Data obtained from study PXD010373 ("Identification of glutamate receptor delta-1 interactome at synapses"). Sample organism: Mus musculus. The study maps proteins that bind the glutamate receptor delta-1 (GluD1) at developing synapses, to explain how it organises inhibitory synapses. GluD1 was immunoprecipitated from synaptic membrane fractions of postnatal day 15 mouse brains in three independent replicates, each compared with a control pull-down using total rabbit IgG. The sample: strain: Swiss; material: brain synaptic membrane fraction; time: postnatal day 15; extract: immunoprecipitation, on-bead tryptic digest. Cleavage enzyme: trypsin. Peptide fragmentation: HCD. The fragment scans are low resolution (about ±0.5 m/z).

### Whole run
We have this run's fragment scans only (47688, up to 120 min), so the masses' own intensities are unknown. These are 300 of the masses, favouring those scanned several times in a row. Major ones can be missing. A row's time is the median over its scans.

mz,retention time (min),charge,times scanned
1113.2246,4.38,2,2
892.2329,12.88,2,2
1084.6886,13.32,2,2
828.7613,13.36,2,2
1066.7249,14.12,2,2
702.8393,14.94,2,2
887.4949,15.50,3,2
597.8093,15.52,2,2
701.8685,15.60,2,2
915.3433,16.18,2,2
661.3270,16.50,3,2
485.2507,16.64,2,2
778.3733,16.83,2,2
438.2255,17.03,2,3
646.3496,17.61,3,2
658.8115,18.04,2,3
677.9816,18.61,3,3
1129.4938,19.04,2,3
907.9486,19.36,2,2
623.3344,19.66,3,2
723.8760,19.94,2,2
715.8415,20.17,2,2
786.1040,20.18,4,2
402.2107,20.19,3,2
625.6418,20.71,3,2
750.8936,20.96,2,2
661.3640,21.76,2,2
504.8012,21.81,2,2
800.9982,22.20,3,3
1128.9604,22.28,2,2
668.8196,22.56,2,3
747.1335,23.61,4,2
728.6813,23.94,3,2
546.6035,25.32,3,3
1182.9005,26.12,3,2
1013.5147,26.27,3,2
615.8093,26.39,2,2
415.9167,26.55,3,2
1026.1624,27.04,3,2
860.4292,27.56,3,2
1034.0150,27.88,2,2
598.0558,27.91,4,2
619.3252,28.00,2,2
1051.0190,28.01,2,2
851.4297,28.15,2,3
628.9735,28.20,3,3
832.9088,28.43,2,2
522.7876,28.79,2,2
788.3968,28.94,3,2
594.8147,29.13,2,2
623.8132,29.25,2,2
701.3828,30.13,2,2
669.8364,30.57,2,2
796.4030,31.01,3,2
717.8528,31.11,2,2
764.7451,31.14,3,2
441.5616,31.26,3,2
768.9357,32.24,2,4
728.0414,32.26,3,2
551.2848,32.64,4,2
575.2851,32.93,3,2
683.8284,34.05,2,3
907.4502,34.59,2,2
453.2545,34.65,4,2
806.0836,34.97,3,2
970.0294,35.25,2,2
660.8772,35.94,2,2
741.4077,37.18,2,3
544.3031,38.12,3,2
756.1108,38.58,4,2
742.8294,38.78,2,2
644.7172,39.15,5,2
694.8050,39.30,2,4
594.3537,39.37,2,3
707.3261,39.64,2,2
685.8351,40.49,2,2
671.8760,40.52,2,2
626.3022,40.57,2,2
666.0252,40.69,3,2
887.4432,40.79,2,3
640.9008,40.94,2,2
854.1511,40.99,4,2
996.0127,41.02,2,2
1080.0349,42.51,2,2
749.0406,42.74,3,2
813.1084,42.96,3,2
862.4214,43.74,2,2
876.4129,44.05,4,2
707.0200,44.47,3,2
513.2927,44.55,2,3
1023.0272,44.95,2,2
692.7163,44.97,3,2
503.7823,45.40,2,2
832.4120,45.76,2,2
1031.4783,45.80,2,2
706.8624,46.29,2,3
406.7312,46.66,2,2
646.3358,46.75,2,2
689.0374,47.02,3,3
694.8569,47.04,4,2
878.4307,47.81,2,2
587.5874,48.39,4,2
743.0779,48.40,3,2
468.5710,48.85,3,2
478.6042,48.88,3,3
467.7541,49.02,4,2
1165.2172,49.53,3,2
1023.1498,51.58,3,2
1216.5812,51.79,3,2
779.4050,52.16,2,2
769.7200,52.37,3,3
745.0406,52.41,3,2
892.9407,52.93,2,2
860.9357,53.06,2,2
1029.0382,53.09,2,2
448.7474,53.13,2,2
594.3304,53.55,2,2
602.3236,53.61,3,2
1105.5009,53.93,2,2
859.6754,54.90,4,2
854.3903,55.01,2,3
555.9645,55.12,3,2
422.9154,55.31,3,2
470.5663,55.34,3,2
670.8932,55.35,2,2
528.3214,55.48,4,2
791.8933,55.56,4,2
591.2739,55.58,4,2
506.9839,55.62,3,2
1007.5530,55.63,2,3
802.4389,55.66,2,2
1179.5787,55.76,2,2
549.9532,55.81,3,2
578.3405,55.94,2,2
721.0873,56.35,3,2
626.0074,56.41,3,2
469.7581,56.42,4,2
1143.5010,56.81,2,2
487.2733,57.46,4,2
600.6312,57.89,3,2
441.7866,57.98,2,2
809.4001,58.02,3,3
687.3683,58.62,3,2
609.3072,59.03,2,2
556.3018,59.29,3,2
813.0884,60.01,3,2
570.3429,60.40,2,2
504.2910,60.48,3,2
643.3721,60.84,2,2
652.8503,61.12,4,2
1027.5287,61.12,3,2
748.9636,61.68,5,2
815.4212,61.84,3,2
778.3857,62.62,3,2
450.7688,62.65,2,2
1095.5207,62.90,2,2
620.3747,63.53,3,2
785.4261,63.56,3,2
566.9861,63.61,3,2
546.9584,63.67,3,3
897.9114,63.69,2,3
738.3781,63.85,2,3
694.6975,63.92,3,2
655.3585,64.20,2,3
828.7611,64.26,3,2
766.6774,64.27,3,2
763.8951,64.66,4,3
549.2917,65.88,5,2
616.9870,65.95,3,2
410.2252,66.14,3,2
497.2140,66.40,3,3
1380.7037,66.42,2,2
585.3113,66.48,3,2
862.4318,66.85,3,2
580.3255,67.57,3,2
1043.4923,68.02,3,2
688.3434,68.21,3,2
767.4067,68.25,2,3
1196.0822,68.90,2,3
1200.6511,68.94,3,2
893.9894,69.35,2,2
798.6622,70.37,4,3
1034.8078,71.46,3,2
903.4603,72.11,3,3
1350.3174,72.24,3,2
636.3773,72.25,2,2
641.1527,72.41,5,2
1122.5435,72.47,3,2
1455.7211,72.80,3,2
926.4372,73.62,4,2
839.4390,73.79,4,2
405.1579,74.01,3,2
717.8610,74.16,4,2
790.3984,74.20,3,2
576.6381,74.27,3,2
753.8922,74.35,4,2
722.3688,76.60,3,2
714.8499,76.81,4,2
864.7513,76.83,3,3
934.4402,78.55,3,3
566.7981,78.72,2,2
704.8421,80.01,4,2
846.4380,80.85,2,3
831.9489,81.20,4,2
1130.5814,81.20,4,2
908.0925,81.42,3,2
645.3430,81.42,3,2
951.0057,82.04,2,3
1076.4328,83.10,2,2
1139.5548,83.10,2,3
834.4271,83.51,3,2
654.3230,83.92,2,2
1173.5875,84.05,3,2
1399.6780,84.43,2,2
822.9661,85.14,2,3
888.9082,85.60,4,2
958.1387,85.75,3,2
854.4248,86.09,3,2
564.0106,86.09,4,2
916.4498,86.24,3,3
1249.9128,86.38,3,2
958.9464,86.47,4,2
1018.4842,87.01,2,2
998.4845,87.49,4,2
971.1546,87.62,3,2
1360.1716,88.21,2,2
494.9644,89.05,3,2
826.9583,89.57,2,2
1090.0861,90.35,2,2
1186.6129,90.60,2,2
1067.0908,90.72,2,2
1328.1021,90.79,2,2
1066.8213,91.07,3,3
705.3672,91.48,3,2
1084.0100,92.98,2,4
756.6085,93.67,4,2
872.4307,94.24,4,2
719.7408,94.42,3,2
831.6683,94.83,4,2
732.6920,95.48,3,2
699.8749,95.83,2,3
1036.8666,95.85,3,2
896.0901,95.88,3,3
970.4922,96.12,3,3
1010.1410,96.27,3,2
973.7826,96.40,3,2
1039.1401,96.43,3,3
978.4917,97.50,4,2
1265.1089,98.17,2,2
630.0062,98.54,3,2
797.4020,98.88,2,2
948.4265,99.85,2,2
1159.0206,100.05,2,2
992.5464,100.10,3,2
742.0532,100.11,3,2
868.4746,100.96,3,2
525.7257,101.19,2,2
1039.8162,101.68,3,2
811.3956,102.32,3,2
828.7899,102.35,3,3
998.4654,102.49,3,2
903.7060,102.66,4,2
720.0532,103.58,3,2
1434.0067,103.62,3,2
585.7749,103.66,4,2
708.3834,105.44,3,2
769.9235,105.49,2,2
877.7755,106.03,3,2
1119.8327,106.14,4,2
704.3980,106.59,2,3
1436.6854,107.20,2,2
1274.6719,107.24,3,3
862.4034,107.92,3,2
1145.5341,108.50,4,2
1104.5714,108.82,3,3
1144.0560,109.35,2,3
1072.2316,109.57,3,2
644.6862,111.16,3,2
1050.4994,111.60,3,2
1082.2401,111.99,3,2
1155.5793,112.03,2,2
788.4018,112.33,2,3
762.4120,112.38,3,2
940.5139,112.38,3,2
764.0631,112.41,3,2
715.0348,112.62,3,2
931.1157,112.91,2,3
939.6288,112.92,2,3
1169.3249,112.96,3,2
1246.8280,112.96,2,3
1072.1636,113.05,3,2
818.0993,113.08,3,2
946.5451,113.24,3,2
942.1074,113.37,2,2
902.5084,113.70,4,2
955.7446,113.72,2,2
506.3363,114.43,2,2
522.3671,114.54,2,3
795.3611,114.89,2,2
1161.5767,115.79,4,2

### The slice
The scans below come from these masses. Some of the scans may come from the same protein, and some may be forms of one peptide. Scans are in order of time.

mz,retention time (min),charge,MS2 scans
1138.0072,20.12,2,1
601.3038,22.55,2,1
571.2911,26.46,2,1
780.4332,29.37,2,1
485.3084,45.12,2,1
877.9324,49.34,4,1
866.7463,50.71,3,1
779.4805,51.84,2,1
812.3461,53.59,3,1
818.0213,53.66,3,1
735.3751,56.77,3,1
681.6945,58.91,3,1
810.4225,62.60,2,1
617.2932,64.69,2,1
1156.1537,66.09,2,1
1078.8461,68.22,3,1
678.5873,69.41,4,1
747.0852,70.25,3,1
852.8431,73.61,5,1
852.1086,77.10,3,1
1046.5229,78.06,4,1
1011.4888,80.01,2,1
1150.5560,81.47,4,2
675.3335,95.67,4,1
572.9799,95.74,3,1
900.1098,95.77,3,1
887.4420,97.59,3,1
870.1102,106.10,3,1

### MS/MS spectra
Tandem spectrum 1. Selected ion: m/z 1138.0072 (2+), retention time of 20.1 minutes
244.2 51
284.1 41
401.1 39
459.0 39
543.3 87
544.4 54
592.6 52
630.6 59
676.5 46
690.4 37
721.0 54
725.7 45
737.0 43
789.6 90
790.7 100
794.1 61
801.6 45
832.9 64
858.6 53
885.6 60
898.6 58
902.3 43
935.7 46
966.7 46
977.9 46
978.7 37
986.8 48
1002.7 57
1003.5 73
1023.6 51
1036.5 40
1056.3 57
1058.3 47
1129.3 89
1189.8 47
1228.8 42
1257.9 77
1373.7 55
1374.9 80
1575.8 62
Matched peaks: y2 +HK 284.1 | y11 1189.8 | y13 +PS 1373.7 | y19(2+) 1002.7 | b14 1374.9 | b9-NH3 885.6 | a3 244.2 | p-H2O(2+) 1129.3
ID: SALEGQDSNPSSSNSSQDSLHK
Conf.: good
Lower-ranked matches: none close
Protein: Liprin-alpha 4 (Ppfia4, B8QI36)

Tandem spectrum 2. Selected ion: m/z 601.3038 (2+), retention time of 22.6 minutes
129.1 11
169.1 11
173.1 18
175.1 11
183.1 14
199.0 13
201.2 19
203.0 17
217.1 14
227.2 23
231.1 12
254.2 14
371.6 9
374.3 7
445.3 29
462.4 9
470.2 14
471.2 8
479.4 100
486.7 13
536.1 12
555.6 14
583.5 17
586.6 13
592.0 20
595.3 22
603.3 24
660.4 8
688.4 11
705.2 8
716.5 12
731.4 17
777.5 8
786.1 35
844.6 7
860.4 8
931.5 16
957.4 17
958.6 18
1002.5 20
Matched peaks: y1 +R 175.1 | y3 +AQ 374.3 | y6 +TAG 603.3 | y7 +G 660.4 | y8 +A 731.4 | y9 +E 860.4 | y10 +P 957.4 | y10(2+) 479.4 | b2-H2O 227.2 | a2 217.1
ID: IMPEAGTAGAQR
Conf.: firm
Lower-ranked matches: none close
Protein: Liprin-alpha 4 (Ppfia4, B8QI36)

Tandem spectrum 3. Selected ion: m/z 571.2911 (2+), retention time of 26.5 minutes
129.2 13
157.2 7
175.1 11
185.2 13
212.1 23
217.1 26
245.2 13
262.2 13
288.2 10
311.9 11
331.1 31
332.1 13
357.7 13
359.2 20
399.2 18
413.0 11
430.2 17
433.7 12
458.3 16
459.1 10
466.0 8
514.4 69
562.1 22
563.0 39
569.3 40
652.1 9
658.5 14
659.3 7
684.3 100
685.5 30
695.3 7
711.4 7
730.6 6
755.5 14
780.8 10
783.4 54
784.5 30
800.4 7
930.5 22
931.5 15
Matched peaks: y1 +R 175.1 | y2 +S 262.2 | y3 +H 399.2 | y5 +GI 569.3 | y6 +D 684.3 | y7 +V 783.4 | y8 +F 930.5 | y9(2+) +P 514.4 | b3 +GGP 212.1 | b4 +F 359.2 | b5 +V 458.3 | y1-H2O 157.2 | a4 331.1 | a5 430.2 | p-H2O(2+) 562.1 | y6 isotope 685.5 | y7 isotope 784.5 | y8 isotope 931.5
ID: GGPFVDGIHSR
Conf.: firm
Lower-ranked matches: none close
Protein: Liprin-alpha 4 (Ppfia4, B8QI36)

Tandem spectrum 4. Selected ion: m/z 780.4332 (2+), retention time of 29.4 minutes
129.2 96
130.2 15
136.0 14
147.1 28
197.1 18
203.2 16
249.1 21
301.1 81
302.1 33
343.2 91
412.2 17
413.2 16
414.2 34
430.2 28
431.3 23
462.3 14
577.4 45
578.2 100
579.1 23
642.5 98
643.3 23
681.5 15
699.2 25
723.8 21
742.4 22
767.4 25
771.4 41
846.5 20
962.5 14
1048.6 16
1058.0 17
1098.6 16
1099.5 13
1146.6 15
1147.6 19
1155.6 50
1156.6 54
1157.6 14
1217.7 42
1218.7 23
Matched peaks: y1 +K 147.1 | y3 +PV 343.2 | y4 +A 414.2 | y8 846.5 | y10 +HD 1098.6 | y11 +G 1155.6 | y11(2+) 578.2 | y12(2+) +K 642.5 | b4 462.3 | b10 1146.6 | b11 +A 1217.7 | y1-H2O 129.2 | y7-NH3 742.4 | a2 249.1 | p-H2O(2+) 771.4 | y10 isotope 1099.5 | b11 isotope 1218.7
ID: YLKGHDSVFVAPVK
Conf.: firm
Lower-ranked matches: none close
Protein: Microtubule-associated protein 6 (Map6, Q7TSJ2)

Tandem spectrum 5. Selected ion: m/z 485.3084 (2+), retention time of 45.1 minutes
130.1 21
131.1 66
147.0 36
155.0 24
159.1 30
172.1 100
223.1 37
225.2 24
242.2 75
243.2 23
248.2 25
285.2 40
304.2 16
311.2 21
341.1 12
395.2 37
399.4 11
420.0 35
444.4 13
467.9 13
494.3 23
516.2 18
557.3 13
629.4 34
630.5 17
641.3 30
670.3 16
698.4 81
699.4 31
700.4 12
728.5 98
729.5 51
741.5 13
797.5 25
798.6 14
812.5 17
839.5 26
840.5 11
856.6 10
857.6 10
Matched peaks: y1 +K 147.0 | y5 516.2 | y6 +I 629.4 | y7 +V 728.5 | y8 +Q 856.6 | b2 +LQ 242.2 | b3 +V 341.1 | y1-NH3 130.1 | y8-NH3 839.5 | b2-NH3 225.2 | y6 isotope 630.5 | y7 isotope 729.5 | y8-NH3 isotope 840.5
ID: LQVINLAAK
Conf.: good
Lower-ranked matches: none close
Protein: AP-3 complex subunit beta-2 (Ap3b2, Q9JME5)

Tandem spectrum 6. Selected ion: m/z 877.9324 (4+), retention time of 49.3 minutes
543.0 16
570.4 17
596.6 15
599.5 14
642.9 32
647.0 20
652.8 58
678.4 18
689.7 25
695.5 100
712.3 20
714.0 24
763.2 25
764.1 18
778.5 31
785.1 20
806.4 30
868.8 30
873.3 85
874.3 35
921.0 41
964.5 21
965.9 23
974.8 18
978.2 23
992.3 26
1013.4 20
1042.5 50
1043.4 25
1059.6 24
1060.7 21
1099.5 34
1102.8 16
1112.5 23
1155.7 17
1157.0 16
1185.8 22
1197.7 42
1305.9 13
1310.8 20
Matched peaks: y9(2+) 543.0 | y10 +I 1197.7 | y10(2+) 599.5 | y11 +I 1310.8 | y20(2+) 1112.5 | y21(2+) +F 1185.8 | b12(2+) 642.9 | b13(2+) +A 678.4 | b14(2+) +A 714.0 | b18(2+) 921.0 | b19(2+) +N 978.2 | b19(3+) 652.8 | b20(2+) +E 1042.5 | b20(3+) 695.5 | b21(2+) +I 1099.5 | b22(2+) +I 1155.7 | b28(3+) 1013.4 | y7 or y23(3+) 868.8 | p-H2O(4+) 873.3
ID: GNGDRQFAGPHFAAVNSNNEIIITDFHNHSVK as its M+2 isotope
Conf.: good
Lower-ranked matches: none close
Protein: Tripartite motif-containing protein 2 (Trim2, Q9ESN6)

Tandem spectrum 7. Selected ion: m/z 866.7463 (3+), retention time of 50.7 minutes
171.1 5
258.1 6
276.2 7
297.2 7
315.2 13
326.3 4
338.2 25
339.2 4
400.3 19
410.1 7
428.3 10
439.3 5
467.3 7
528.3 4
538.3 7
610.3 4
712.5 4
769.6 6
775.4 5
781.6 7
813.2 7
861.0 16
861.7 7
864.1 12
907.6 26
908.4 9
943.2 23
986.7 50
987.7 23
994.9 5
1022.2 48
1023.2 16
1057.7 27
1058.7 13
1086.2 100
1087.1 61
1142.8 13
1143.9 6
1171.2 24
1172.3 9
Matched peaks: y2 +YR 338.2 | y16(2+) 864.1 | y17(2+) +S 907.6 | y18(2+) +A 943.2 | y19(2+) +S 986.7 | y20(2+) +A 1022.2 | y21(2+) +A 1057.7 | y22(2+) +G 1086.2 | y23(2+) +L 1142.8 | y24(2+) +G 1171.2 | b3 +SGL 258.1 | b4 +G 315.2 | b5 +L 428.3 | b4-H2O 297.2 | b5-H2O 410.1 | b6-H2O 467.3 | b7-H2O 538.3 | a5 400.3 | p-H2O(3+) 861.0
ID: SGLGLGAASASTSGSGPADSVMRQDYR
Conf.: good
Lower-ranked matches: none close
Protein: Microtubule-associated protein 6 (Map6, Q7TSJ2)

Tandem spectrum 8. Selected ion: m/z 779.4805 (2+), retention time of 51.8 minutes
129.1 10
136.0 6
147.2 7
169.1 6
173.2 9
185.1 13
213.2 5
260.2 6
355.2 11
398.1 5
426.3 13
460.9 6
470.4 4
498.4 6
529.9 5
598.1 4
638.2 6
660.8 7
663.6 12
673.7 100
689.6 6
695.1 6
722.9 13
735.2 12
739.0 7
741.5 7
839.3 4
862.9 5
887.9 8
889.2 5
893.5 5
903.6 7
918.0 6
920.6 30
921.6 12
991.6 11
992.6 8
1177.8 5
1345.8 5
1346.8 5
Matched peaks: y1 +K 147.2 | y2 +L 260.2 | y4 +PI 470.4 | y8 920.6 | y8(2+) 460.9 | y9 +A 991.6 | y10 +W 1177.8 | y12 +PA 1345.8 | y12(2+) 673.7 | y13(2+) +V 722.9 | b2 +IV 213.2 | b6 638.2 | b7 +P 735.2 | y1-H2O 129.1 | y3-H2O 355.2 | y8-NH3 903.6 | a2 185.1 | y8 isotope 921.6 | y9 isotope 992.6
ID: IVPAWAPPKQPILK
Conf.: firm
Lower-ranked matches: none close
Protein: Large ribosomal subunit protein mL45 (Mrpl45, Q9D0Q7)

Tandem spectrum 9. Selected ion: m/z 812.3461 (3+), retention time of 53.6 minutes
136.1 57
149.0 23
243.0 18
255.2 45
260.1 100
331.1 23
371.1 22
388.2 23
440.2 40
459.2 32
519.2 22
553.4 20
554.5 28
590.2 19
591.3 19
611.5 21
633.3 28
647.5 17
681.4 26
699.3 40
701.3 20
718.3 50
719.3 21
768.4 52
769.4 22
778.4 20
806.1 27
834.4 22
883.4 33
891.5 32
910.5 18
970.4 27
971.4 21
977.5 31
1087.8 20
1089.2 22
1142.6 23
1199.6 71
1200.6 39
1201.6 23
Matched peaks: y2 +HV 255.2 | y4 +GQ 440.2 | y5 +L 553.4 | y7 +GA 681.4 | y8 +S 768.4 | y9 +D 883.4 | y10 +S 970.4 | y12 +GD 1142.6 | y13 +G 1199.6 | b2 +MQ 260.1 | b3 +A 331.1 | b4 +Q 459.2 | b5 +M 590.2 | b6 +Q 718.3 | b8 +MQ 977.5 | b11(2+) +MQG 647.5 | b15(2+) 834.4 | b2-NH3 243.0 | b6-NH3 701.3 | b6 isotope 719.3 | y8 isotope 769.4 | y10 isotope 971.4 | y13 isotope 1200.6
ID: MQAQMQMQMQGGDSDSGALGQHV
Conf.: firm
Lower-ranked matches: none close
Protein: Septin-2 (Septin2, P42208)

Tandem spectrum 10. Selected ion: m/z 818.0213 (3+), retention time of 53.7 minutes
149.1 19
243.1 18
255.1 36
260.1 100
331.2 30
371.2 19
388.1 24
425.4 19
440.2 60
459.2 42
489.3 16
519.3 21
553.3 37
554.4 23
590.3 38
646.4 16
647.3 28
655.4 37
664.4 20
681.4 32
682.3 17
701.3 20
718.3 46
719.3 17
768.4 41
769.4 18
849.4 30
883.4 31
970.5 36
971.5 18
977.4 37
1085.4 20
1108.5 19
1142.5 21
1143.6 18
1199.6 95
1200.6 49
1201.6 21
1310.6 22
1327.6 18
Matched peaks: y2 +HV 255.1 | y4 +GQ 440.2 | y5 +L 553.3 | y7 +GA 681.4 | y8 +S 768.4 | y9 +D 883.4 | y10 +S 970.5 | y11 +D 1085.4 | y12 +G 1142.5 | y13 +G 1199.6 | y14 +Q 1327.6 | y14(2+) 664.4 | b2 +MQ 260.1 | b3 +A 331.2 | b4 +Q 459.2 | b5 +M 590.3 | b6 +Q 718.3 | b7 +M 849.4 | b7(2+) 425.4 | b8 +Q 977.4 | b8(2+) 489.3 | b11(2+) +M[+15.9949]QG 655.4 | y14-NH3 1310.6 | b2-NH3 243.1 | b6-NH3 701.3 | b11-H2O(2+) 646.4 | y7 isotope 682.3 | b6 isotope 719.3 | y8 isotope 769.4 | y10 isotope 971.5 | y12 isotope 1143.6 | y13 isotope 1200.6
ID: MQAQMQMQM[+15.9949]QGGDSDSGALGQHV as its M+1 isotope
Conf.: good
Lower-ranked matches: none close
Protein: Septin-2 (Septin2, P42208)

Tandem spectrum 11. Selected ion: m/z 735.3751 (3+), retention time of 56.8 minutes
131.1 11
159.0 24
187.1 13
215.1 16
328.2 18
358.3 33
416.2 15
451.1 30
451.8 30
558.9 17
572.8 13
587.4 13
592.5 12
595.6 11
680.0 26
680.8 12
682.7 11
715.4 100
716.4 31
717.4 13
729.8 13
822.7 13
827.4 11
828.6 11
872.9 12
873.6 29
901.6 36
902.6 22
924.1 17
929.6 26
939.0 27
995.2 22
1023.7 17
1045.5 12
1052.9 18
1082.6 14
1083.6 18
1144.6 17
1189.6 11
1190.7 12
Matched peaks: y3 +LRK 416.2 | y6 +PSD 715.4 | y7 +L 828.6 | y8 +T 929.6 | y16(2+) 924.1 | y18(2+) +AQ 1023.7 | b2 +SA 159.0 | b4 +AQ 358.3 | b10 1045.5 | b11 +V 1144.6 | b11(2+) 572.8 | b13-H2O(2+) 680.0 | a2 131.1 | p-H2O(3+) 729.8 | y6 isotope 716.4
ID: SAAQDLDRMGVMTLPSDLRK
Conf.: good
Lower-ranked matches: none close
Protein: Liprin-alpha 4 (Ppfia4, B8QI36)

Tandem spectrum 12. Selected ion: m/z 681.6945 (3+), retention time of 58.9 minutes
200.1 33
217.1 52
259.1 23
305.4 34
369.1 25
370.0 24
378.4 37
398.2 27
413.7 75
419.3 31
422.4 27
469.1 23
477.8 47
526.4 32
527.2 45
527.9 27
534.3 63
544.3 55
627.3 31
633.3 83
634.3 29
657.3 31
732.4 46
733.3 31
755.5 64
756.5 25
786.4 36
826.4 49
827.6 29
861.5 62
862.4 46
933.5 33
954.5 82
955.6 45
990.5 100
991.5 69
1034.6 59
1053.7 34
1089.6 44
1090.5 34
Matched peaks: y3 +IMR 419.3 | y4 +D 534.3 | y5 +V 633.3 | y6 +V 732.4 | y7 +E 861.5 | y8 +E 990.5 | y9 +V 1089.6 | b3 +RLQ 398.2 | b4 +Q 526.4 | b5 +T 627.3 | b6(2+) +Q 378.4 | b7 +A 826.4 | b7(2+) 413.7 | b8 +Q 954.5 | b8(2+) 477.8 | b9 +V 1053.7 | b9(2+) 527.2 | y7-H2O(2+) 422.4 | b8-H2O(2+) or b8-NH3(2+) 469.1 | b6 or b13(2+) 755.5 | y5 isotope 634.3 | b7 isotope 827.6 | b8 isotope 955.6 | y8 isotope 991.5 | y9 isotope 1090.5
ID: RLQQTQAQVEEVVDIMR
Conf.: firm
Lower-ranked matches: none close
Protein: Vesicle-associated membrane protein 1 (Vamp1, Q62442)

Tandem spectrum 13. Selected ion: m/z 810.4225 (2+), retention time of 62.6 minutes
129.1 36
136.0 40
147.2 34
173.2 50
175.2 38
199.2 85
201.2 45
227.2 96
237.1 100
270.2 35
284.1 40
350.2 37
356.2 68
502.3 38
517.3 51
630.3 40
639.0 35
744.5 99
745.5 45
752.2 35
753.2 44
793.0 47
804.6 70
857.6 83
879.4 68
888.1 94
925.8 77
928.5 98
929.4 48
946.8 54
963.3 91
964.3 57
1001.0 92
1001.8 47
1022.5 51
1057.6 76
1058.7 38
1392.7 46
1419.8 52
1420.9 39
Matched peaks: y1 +R 175.2 | y4 +TQL 517.3 | y5 +L 630.3 | y6 +N 744.5 | y7 +L 857.6 | y8 +A 928.5 | y9 +E 1057.6 | y13 1419.8 | b2 +VT 201.2 | a2 173.2 | b3-H2O or y2-H2O 270.2 | y6 isotope 745.5 | y8 isotope 929.4 | y9 isotope 1058.7 | y13 isotope 1420.9
ID: VTSGSMEALNLTQLR
Conf.: firm
Lower-ranked matches: none close
Protein: Liprin-alpha 4 (Ppfia4, B8QI36)

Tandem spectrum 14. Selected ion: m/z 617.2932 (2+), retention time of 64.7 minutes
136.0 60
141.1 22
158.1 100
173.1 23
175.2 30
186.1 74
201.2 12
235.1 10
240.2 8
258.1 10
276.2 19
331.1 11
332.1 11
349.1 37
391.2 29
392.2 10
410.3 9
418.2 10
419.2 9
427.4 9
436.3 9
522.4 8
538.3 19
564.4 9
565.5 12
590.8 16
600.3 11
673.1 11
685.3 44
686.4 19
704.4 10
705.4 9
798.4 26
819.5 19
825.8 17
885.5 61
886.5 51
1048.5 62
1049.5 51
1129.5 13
Matched peaks: y2 +EK 276.2 | y3 +D 391.2 | y4 +F 538.3 | y5 +F 685.3 | y6 +I 798.4 | y7 +S 885.5 | y8 +Y 1048.5 | b2 +NA 186.1 | b3 +Y 349.1 | b4 +S 436.3 | y2-H2O 258.1 | b3-H2O 331.1 | b4-H2O 418.2 | a2 158.1 | imm. Y 136.0 | y3 isotope 392.2 | y5 isotope 686.4 | y8 isotope 1049.5
ID: NAYSIFFDEK
Conf.: firm
Lower-ranked matches: none close
Protein: Synaptotagmin-12 (Syt12, Q920N7)

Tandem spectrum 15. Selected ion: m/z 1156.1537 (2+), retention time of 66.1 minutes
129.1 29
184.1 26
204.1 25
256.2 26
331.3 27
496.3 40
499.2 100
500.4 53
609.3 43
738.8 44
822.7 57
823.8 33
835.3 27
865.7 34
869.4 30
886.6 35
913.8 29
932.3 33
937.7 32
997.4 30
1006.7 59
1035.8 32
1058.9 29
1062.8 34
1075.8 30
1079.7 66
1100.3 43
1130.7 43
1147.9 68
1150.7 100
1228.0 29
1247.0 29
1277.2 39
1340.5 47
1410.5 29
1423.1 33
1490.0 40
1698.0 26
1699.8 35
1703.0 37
Matched peaks: y3 +LAK 331.3 | y5 +PA 499.2 | y8 +PII 822.7 | y9 +D 937.7 | y14(2+) 738.8 | y16 +PE 1703.0 | y19(2+) +PVI 1006.7 | b5 496.3 | b6 +I 609.3 | b8 +PE 835.3 | b9 +P 932.3 | b12 +VKS 1247.0 | b14 +QD 1490.0 | b16 +PI 1699.8 | y1-H2O 129.1 | y8 isotope 823.8
ID: NQGPVIPEPVKSQDPIIPALAK
Conf.: firm
Lower-ranked matches: none close
Protein: Microtubule-associated protein 6 (Map6, Q7TSJ2)

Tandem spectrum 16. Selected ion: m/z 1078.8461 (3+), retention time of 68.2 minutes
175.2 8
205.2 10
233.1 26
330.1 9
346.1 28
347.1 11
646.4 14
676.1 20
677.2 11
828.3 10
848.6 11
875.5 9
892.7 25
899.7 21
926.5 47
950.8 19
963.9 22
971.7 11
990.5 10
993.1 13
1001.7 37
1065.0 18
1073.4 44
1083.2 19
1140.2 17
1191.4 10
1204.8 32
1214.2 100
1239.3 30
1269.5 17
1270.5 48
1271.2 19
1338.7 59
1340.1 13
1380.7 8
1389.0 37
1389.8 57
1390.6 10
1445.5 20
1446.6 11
Matched peaks: y1 +R 175.2 | y10(2+) 676.1 | y18(2+) 1140.2 | y20(2+) +MQ 1269.5 | y21(3+) +H 892.7 | y22(2+) +T 1389.0 | y22(3+) 926.5 | y23(2+) +I 1445.5 | y23(3+) 963.9 | y24(3+) +L 1001.7 | b2 +TM 233.1 | b3 +L 346.1 | b7 828.3 | b20(2+) 1214.2 | b21(2+) +N 1271.2 | b17-H2O(2+) 990.5 | a2 205.2
ID: TMLITHMQDLQEVTQDLHYENFRSER
Conf.: good
Lower-ranked matches: none close
Protein: Septin-2 (Septin2, P42208)

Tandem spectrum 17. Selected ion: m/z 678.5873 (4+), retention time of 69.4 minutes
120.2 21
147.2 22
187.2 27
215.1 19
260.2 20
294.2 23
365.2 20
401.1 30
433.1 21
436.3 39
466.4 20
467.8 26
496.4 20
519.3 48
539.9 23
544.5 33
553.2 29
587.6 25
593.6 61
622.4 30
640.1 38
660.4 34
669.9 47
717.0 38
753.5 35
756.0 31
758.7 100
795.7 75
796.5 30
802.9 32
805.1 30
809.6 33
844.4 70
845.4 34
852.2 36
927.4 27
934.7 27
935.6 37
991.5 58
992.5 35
Matched peaks: y1 +K 147.2 | y4 +SAM 436.3 | y8 844.4 | y9 +F 991.5 | y9(2+) 496.4 | y14(2+) 717.0 | b2 +RH 294.2 | b4 +PQ 519.3 | b6(2+) +PL 365.2 | b7(2+) +A 401.1 | b18(2+) 934.7 | y2-H2O or b4(2+) 260.2 | b10(2+) or y10(2+) 553.2 | imm. F 120.2 | y8 isotope 845.4 | y9 isotope 992.5
ID: RHPQPLAASFSSPGSSLFSSFSSAMK
Conf.: firm
Lower-ranked matches: none close
Protein: Synapsin IIIa (Syn3, Q9QZA3)

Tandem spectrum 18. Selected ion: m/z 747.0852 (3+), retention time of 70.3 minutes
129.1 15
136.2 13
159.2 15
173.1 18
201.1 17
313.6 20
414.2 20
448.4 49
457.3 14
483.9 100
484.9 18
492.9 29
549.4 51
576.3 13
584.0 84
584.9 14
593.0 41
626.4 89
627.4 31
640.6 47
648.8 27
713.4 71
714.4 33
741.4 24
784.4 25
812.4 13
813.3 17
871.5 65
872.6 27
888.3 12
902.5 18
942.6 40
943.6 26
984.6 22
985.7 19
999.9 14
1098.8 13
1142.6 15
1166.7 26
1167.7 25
Matched peaks: y6 626.4 | y6(2+) 313.6 | y7 +S 713.4 | y8 +A 784.4 | y9 +S 871.5 | y10 +A 942.6 | y12 +SL 1142.6 | b4 414.2 | b8 812.4 | b9(2+) +T 457.3 | b10 +A 984.6 | b10(2+) 492.9 | b11(2+) +L 549.4 | b12(2+) +S 593.0 | b12-H2O 1166.7 | b12-H2O(2+) 584.0 | b13-H2O(2+) 640.6 | a1 129.1 | p-H2O(3+) 741.4 | y6 isotope 627.4 | y9 isotope 872.6 | y10 isotope 943.6
ID: RGSIPTSLTALSLASASPPLSGR
Conf.: firm
Lower-ranked matches: none close
Protein: Liprin-alpha 4 (Ppfia4, B8QI36)

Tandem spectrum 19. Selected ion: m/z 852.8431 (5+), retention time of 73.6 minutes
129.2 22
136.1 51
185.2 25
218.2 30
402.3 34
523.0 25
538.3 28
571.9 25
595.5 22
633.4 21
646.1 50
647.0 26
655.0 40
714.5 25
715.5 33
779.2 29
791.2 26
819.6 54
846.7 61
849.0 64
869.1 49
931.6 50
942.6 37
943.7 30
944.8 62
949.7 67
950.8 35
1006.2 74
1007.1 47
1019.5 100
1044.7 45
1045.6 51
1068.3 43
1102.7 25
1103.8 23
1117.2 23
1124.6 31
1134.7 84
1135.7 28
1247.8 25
Matched peaks: y8 942.6 | y10(2+) +SI 571.9 | y12(2+) +WV 714.5 | b2 +SP 185.2 | b19(2+) 949.7 | b19(3+) 633.4 | b20(2+) +I 1006.2 | b30(3+) 1068.3 | y1-H2O 129.2 | p-H2O(5+) 849.0 | imm. Y 136.1
ID: SPGQLQRPTGVAVHPSGDIIIADYDNKWVSIFSNDGKFK as its M+3 isotope
Conf.: fair
Lower-ranked matches: none close
Protein: Tripartite motif-containing protein 2 (Trim2, Q9ESN6), if the peptide is right

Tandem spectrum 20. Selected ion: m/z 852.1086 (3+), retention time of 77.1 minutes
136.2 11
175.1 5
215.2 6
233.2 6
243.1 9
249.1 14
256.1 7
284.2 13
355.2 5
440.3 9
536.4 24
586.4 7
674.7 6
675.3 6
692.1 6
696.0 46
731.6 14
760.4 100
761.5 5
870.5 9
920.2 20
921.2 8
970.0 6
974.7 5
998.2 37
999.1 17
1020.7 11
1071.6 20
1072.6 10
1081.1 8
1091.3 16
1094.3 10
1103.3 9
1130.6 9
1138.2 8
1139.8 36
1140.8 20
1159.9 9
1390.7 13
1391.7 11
Matched peaks: y1 +R 175.1 | y9(2+) 586.4 | y11(2+) +NP 692.1 | y14(2+) +EVE 870.5 | y15(2+) +V 920.2 | y16(2+) +V 970.0 | y17(2+) +G 998.2 | y18(2+) +W 1091.3 | y19(2+) +P 1139.8 | y19(3+) 760.4 | y19-H2O(2+) 1130.6 | a2 249.1 | imm. Y 136.2
ID: LYPWGVVEVENPEHNDFLKLR
Conf.: good
Lower-ranked matches: none close
Protein: Septin-2 (Septin2, P42208)

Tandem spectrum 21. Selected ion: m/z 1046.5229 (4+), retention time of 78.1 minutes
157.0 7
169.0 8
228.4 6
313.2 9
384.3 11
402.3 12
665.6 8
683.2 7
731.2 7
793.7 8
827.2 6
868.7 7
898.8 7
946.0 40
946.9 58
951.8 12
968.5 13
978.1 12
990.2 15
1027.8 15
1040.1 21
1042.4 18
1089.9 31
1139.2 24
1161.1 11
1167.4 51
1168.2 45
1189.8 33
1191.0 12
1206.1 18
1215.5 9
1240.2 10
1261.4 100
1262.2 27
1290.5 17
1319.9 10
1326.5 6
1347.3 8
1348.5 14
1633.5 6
Matched peaks: y11 1326.5 | y20(2+) 1189.8 | y20(3+) 793.7 | y21(2+) +T 1240.2 | y21(3+) 827.2 | y23(2+) +TL 1347.3 | y23(3+) 898.8 | y27(3+) 1027.8 | y29(2+) +GQ 1633.5 | y31(3+) +SF 1167.4 | y34(3+) +PAI 1261.4 | b2 +GV 157.0 | b3 +A 228.4 | b5 +SS 402.3 | b8 +PAI 683.2 | b20(2+) 951.8 | b5-H2O 384.3
ID: GVASSPAISFGQQSTATLTPSPREEMQPMLQAHLDELTR as its M+1 isotope
Conf.: good
Lower-ranked matches: none close
Protein: Roundabout homolog 2 (Robo2, Q7TPD3)

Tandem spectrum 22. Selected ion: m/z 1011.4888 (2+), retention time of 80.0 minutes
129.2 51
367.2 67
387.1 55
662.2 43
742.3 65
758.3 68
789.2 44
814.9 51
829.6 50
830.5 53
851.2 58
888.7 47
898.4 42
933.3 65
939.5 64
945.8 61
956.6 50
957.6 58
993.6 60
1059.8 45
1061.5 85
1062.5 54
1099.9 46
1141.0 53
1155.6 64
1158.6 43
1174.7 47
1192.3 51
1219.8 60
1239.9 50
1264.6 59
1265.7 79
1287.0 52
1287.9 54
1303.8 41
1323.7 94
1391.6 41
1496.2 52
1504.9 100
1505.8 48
Matched peaks: y8 898.4 | y9 +Y 1061.5 | y10 +I 1174.7 | y14 1504.9 | y1-H2O 129.2 | b4-H2O 387.1 | y9 isotope 1062.5 | y14 isotope 1505.8
ID: TATMLSDGAIYSSIDFTTK
Conf.: tentative
Lower-ranked matches: none close
Protein: Roundabout homolog 2 (Robo2, Q7TPD3), if the peptide is right

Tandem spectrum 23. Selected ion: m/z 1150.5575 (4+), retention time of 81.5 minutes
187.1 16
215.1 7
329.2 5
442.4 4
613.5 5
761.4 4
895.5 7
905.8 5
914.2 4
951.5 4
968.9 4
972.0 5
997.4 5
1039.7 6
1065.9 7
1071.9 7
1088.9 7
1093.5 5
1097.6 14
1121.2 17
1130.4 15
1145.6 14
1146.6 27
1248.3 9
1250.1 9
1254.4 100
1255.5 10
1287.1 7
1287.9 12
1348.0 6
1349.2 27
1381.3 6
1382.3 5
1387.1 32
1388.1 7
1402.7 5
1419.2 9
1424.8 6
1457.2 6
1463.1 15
Matched peaks: none
ID: none found

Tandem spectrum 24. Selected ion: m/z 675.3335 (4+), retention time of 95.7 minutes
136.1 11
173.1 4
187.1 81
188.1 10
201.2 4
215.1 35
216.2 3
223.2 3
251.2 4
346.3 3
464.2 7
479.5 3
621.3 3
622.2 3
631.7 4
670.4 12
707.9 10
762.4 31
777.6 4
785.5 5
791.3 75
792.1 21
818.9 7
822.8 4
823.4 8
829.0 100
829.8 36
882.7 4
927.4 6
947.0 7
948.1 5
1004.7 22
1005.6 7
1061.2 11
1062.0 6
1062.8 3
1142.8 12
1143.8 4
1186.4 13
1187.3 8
Matched peaks: y8 927.4 | y8(2+) 464.2 | y14(2+) 882.7 | y15(2+) +E 947.0 | y16(2+) +D 1004.7 | y17(2+) +I 1061.2 | y17(3+) 707.9 | y18(2+) +Y 1142.8 | y18(3+) 762.4 | y19(2+) +S 1186.4 | y19(3+) 791.3 | y20(3+) +I 829.0 | b2 +TI 215.1 | b11(2+) 670.4 | a2 187.1 | imm. Y 136.1
ID: TIISYIDEQFERYLHDESGLNR
Conf.: firm
Lower-ranked matches: none close
Protein: Septin-2 (Septin2, P42208)

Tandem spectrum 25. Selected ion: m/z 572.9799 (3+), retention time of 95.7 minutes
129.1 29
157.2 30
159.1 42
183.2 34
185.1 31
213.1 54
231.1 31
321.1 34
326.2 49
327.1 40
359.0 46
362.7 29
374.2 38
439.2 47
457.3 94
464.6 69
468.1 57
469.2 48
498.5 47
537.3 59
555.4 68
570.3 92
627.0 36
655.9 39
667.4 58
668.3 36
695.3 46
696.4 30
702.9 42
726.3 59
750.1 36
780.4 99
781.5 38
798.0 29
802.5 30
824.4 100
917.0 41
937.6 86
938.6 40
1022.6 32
Matched peaks: y3 +SSK 321.1 | y4 +F 468.1 | y6 +VQ 695.3 | y7 +E 824.4 | y8 +L 937.6 | b4 457.3 | b5 +I 570.3 | b6 +P 667.4 | b7 +I 780.4 | b9 +LE 1022.6 | y1-H2O 129.1 | b7 isotope 781.5 | y8 isotope 938.6
ID: MPEVIPILEVQFSSK
Conf.: firm
Lower-ranked matches: none close
Protein: Synaptosomal-associated protein 47 (Snap47, Q8R570)

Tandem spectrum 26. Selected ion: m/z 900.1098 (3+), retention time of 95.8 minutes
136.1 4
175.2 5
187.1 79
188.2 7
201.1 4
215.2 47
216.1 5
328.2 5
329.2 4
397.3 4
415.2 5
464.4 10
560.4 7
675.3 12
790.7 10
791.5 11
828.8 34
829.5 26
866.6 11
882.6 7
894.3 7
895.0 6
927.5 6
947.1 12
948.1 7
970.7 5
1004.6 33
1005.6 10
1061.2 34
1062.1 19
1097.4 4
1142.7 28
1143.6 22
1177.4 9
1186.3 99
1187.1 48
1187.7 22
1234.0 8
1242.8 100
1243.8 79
Same neutral mass as scan 24, at another charge and at about the same time. Recurring here: that scan's y14(2+), y15(2+), y16(2+), y17(2+), y18(2+), y19(2+), y19(3+) and y20(3+).
Matched peaks: y1 +R 175.2 | y6 675.3 | y8 +HD 927.5 | y8(2+) 464.4 | y14(2+) 882.6 | y15(2+) +E 947.1 | y16(2+) +D 1004.6 | y17(2+) +I 1061.2 | y18(2+) +Y 1142.7 | y19(2+) +S 1186.3 | y19(3+) 791.5 | y20(2+) +I 1242.8 | y20(3+) 828.8 | y21(3+) +I 866.6 | b2 +TI 215.2 | b3 +I 328.2 | b4 +S 415.2 | b4-H2O 397.3 | b5-H2O 560.4 | a2 187.1 | y19-H2O(2+) or y19-NH3(2+) 1177.4 | y20-H2O(2+) or y20-NH3(2+) 1234.0 | p-H2O(3+) 894.3 | imm. Y 136.1
ID: TIISYIDEQFERYLHDESGLNR
Conf.: firm
Lower-ranked matches: none close
Protein: Septin-2 (Septin2, P42208)

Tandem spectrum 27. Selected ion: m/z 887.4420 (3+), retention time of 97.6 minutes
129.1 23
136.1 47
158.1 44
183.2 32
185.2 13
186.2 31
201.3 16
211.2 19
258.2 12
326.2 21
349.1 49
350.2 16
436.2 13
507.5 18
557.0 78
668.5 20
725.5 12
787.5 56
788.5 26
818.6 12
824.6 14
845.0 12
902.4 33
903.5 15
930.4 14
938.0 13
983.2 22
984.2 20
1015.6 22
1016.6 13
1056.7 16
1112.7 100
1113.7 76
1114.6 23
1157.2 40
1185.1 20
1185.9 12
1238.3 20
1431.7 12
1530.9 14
Relative to scan 14, the neutral mass is about 1426.73 Da heavier. Recurring here: scan 14's b2, b3 and b4.
Matched peaks: y8 902.4 | y9 +L 1015.6 | y10 +P 1112.7 | y10(2+) 557.0 | y17(2+) 983.2 | y18(2+) +F 1056.7 | y21(2+) +YSI 1238.3 | b2 +NA 186.2 | b3 +Y 349.1 | b4 +S 436.2 | b12(2+) 725.5 | y1-H2O 129.1 | y2-H2O 258.2 | b12-H2O 1431.7 | b13-H2O 1530.9 | a2 158.1 | a6 668.5 | y7 or y14(2+) 787.5 | imm. Y 136.1 | b3 isotope 350.2 | y8 isotope 903.5 | y9 isotope 1016.6 | y10 isotope 1113.7
ID: NAYSIFFDEKFSVPLDPTALEEK
Conf.: good
Lower-ranked matches: none close
Protein: Synaptotagmin-12 (Syt12, Q920N7)

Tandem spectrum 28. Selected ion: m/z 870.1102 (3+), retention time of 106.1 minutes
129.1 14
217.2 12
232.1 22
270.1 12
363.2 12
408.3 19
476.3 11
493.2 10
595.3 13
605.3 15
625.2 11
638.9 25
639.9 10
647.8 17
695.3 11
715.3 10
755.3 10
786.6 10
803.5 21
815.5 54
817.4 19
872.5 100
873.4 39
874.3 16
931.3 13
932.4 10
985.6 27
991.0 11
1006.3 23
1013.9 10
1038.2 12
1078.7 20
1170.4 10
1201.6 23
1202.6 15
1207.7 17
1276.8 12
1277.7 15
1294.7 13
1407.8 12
Matched peaks: y2 +GR 232.1 | y3 +M 363.2 | y4 +L 476.3 | y5 +E 605.3 | y7 +PL 815.5 | y7(2+) 408.3 | y8 +G 872.5 | y9 +L 985.6 | y11 +SE 1201.6 | b7 715.3 | b10 +DTF 1078.7 | b11 +E 1207.7 | b12 +S 1294.7 | b12(2+) 647.8 | b13 +I 1407.8 | b12-H2O(2+) 638.9 | b15-H2O(2+) 803.5 | y8 isotope 873.4 | y11 isotope 1202.6
ID: KGSLSIEDTFESISELGPLELMGR
Conf.: firm
Lower-ranked matches: none close
Protein: Synaptotagmin-12 (Syt12, Q920N7)

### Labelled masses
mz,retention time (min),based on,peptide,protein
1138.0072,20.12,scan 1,SALEGQDSNPSSSNSSQDSLHK,Ppfia4
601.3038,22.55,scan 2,IMPEAGTAGAQR,Ppfia4
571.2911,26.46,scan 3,GGPFVDGIHSR,Ppfia4
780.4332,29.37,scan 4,YLKGHDSVFVAPVK,Map6
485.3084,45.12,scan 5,LQVINLAAK,Ap3b2
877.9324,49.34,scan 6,GNGDRQFAGPHFAAVNSNNEIIITDFHNHSVK as its M+2 isotope,Trim2
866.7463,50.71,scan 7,SGLGLGAASASTSGSGPADSVMRQDYR,Map6
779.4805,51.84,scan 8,IVPAWAPPKQPILK,Mrpl45
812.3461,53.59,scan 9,MQAQMQMQMQGGDSDSGALGQHV,Septin2
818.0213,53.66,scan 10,MQAQMQMQM[+15.9949]QGGDSDSGALGQHV as its M+1 isotope,Septin2
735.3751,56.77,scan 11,SAAQDLDRMGVMTLPSDLRK,Ppfia4
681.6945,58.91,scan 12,RLQQTQAQVEEVVDIMR,Vamp1
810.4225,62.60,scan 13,VTSGSMEALNLTQLR,Ppfia4
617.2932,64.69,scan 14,NAYSIFFDEK,Syt12
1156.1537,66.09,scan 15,NQGPVIPEPVKSQDPIIPALAK,Map6
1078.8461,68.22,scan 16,TMLITHMQDLQEVTQDLHYENFRSER,Septin2
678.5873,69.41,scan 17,RHPQPLAASFSSPGSSLFSSFSSAMK,Syn3
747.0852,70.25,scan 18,RGSIPTSLTALSLASASPPLSGR,Ppfia4
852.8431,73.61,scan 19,SPGQLQRPTGVAVHPSGDIIIADYDNKWVSIFSNDGKFK as its M+3 isotope (uncertain),"Trim2, if the peptide is right"
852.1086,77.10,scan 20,LYPWGVVEVENPEHNDFLKLR,Septin2
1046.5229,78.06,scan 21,GVASSPAISFGQQSTATLTPSPREEMQPMLQAHLDELTR as its M+1 isotope,Robo2
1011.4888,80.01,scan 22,TATMLSDGAIYSSIDFTTK (uncertain),"Robo2, if the peptide is right"
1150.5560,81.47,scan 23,not assigned,-
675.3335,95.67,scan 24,TIISYIDEQFERYLHDESGLNR,Septin2
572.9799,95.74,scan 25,MPEVIPILEVQFSSK,Snap47
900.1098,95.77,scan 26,TIISYIDEQFERYLHDESGLNR,Septin2
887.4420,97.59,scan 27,NAYSIFFDEKFSVPLDPTALEEK,Syt12
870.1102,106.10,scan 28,KGSLSIEDTFESISELGPLELMGR,Syt12

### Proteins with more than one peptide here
- Scans 1, 2, 3, 11, 13 and 18: 6 peptides of Liprin-alpha 4 (Ppfia4, B8QI36). These scans cover residues 473-483, 609-623, 625-647, 656-675, 726-747 and 1165-1176 of its 1187 residues.
- Scans 4, 7 and 15: 3 peptides of Microtubule-associated protein 6 (Map6, Q7TSJ2). These scans cover residues 98-124 and 783-818 of its 906 residues.
- Scans 9, 10, 16, 20, 24 and 26: 4 peptides of Septin-2 (Septin2, P42208). These scans cover residues 117-138, 257-303 and 339-361 of its 361 residues.
- Scans 14, 27 and 28: 3 peptides of Synaptotagmin-12 (Syt12, Q920N7). These scans cover residues 95-118 and 211-233 of its 421 residues.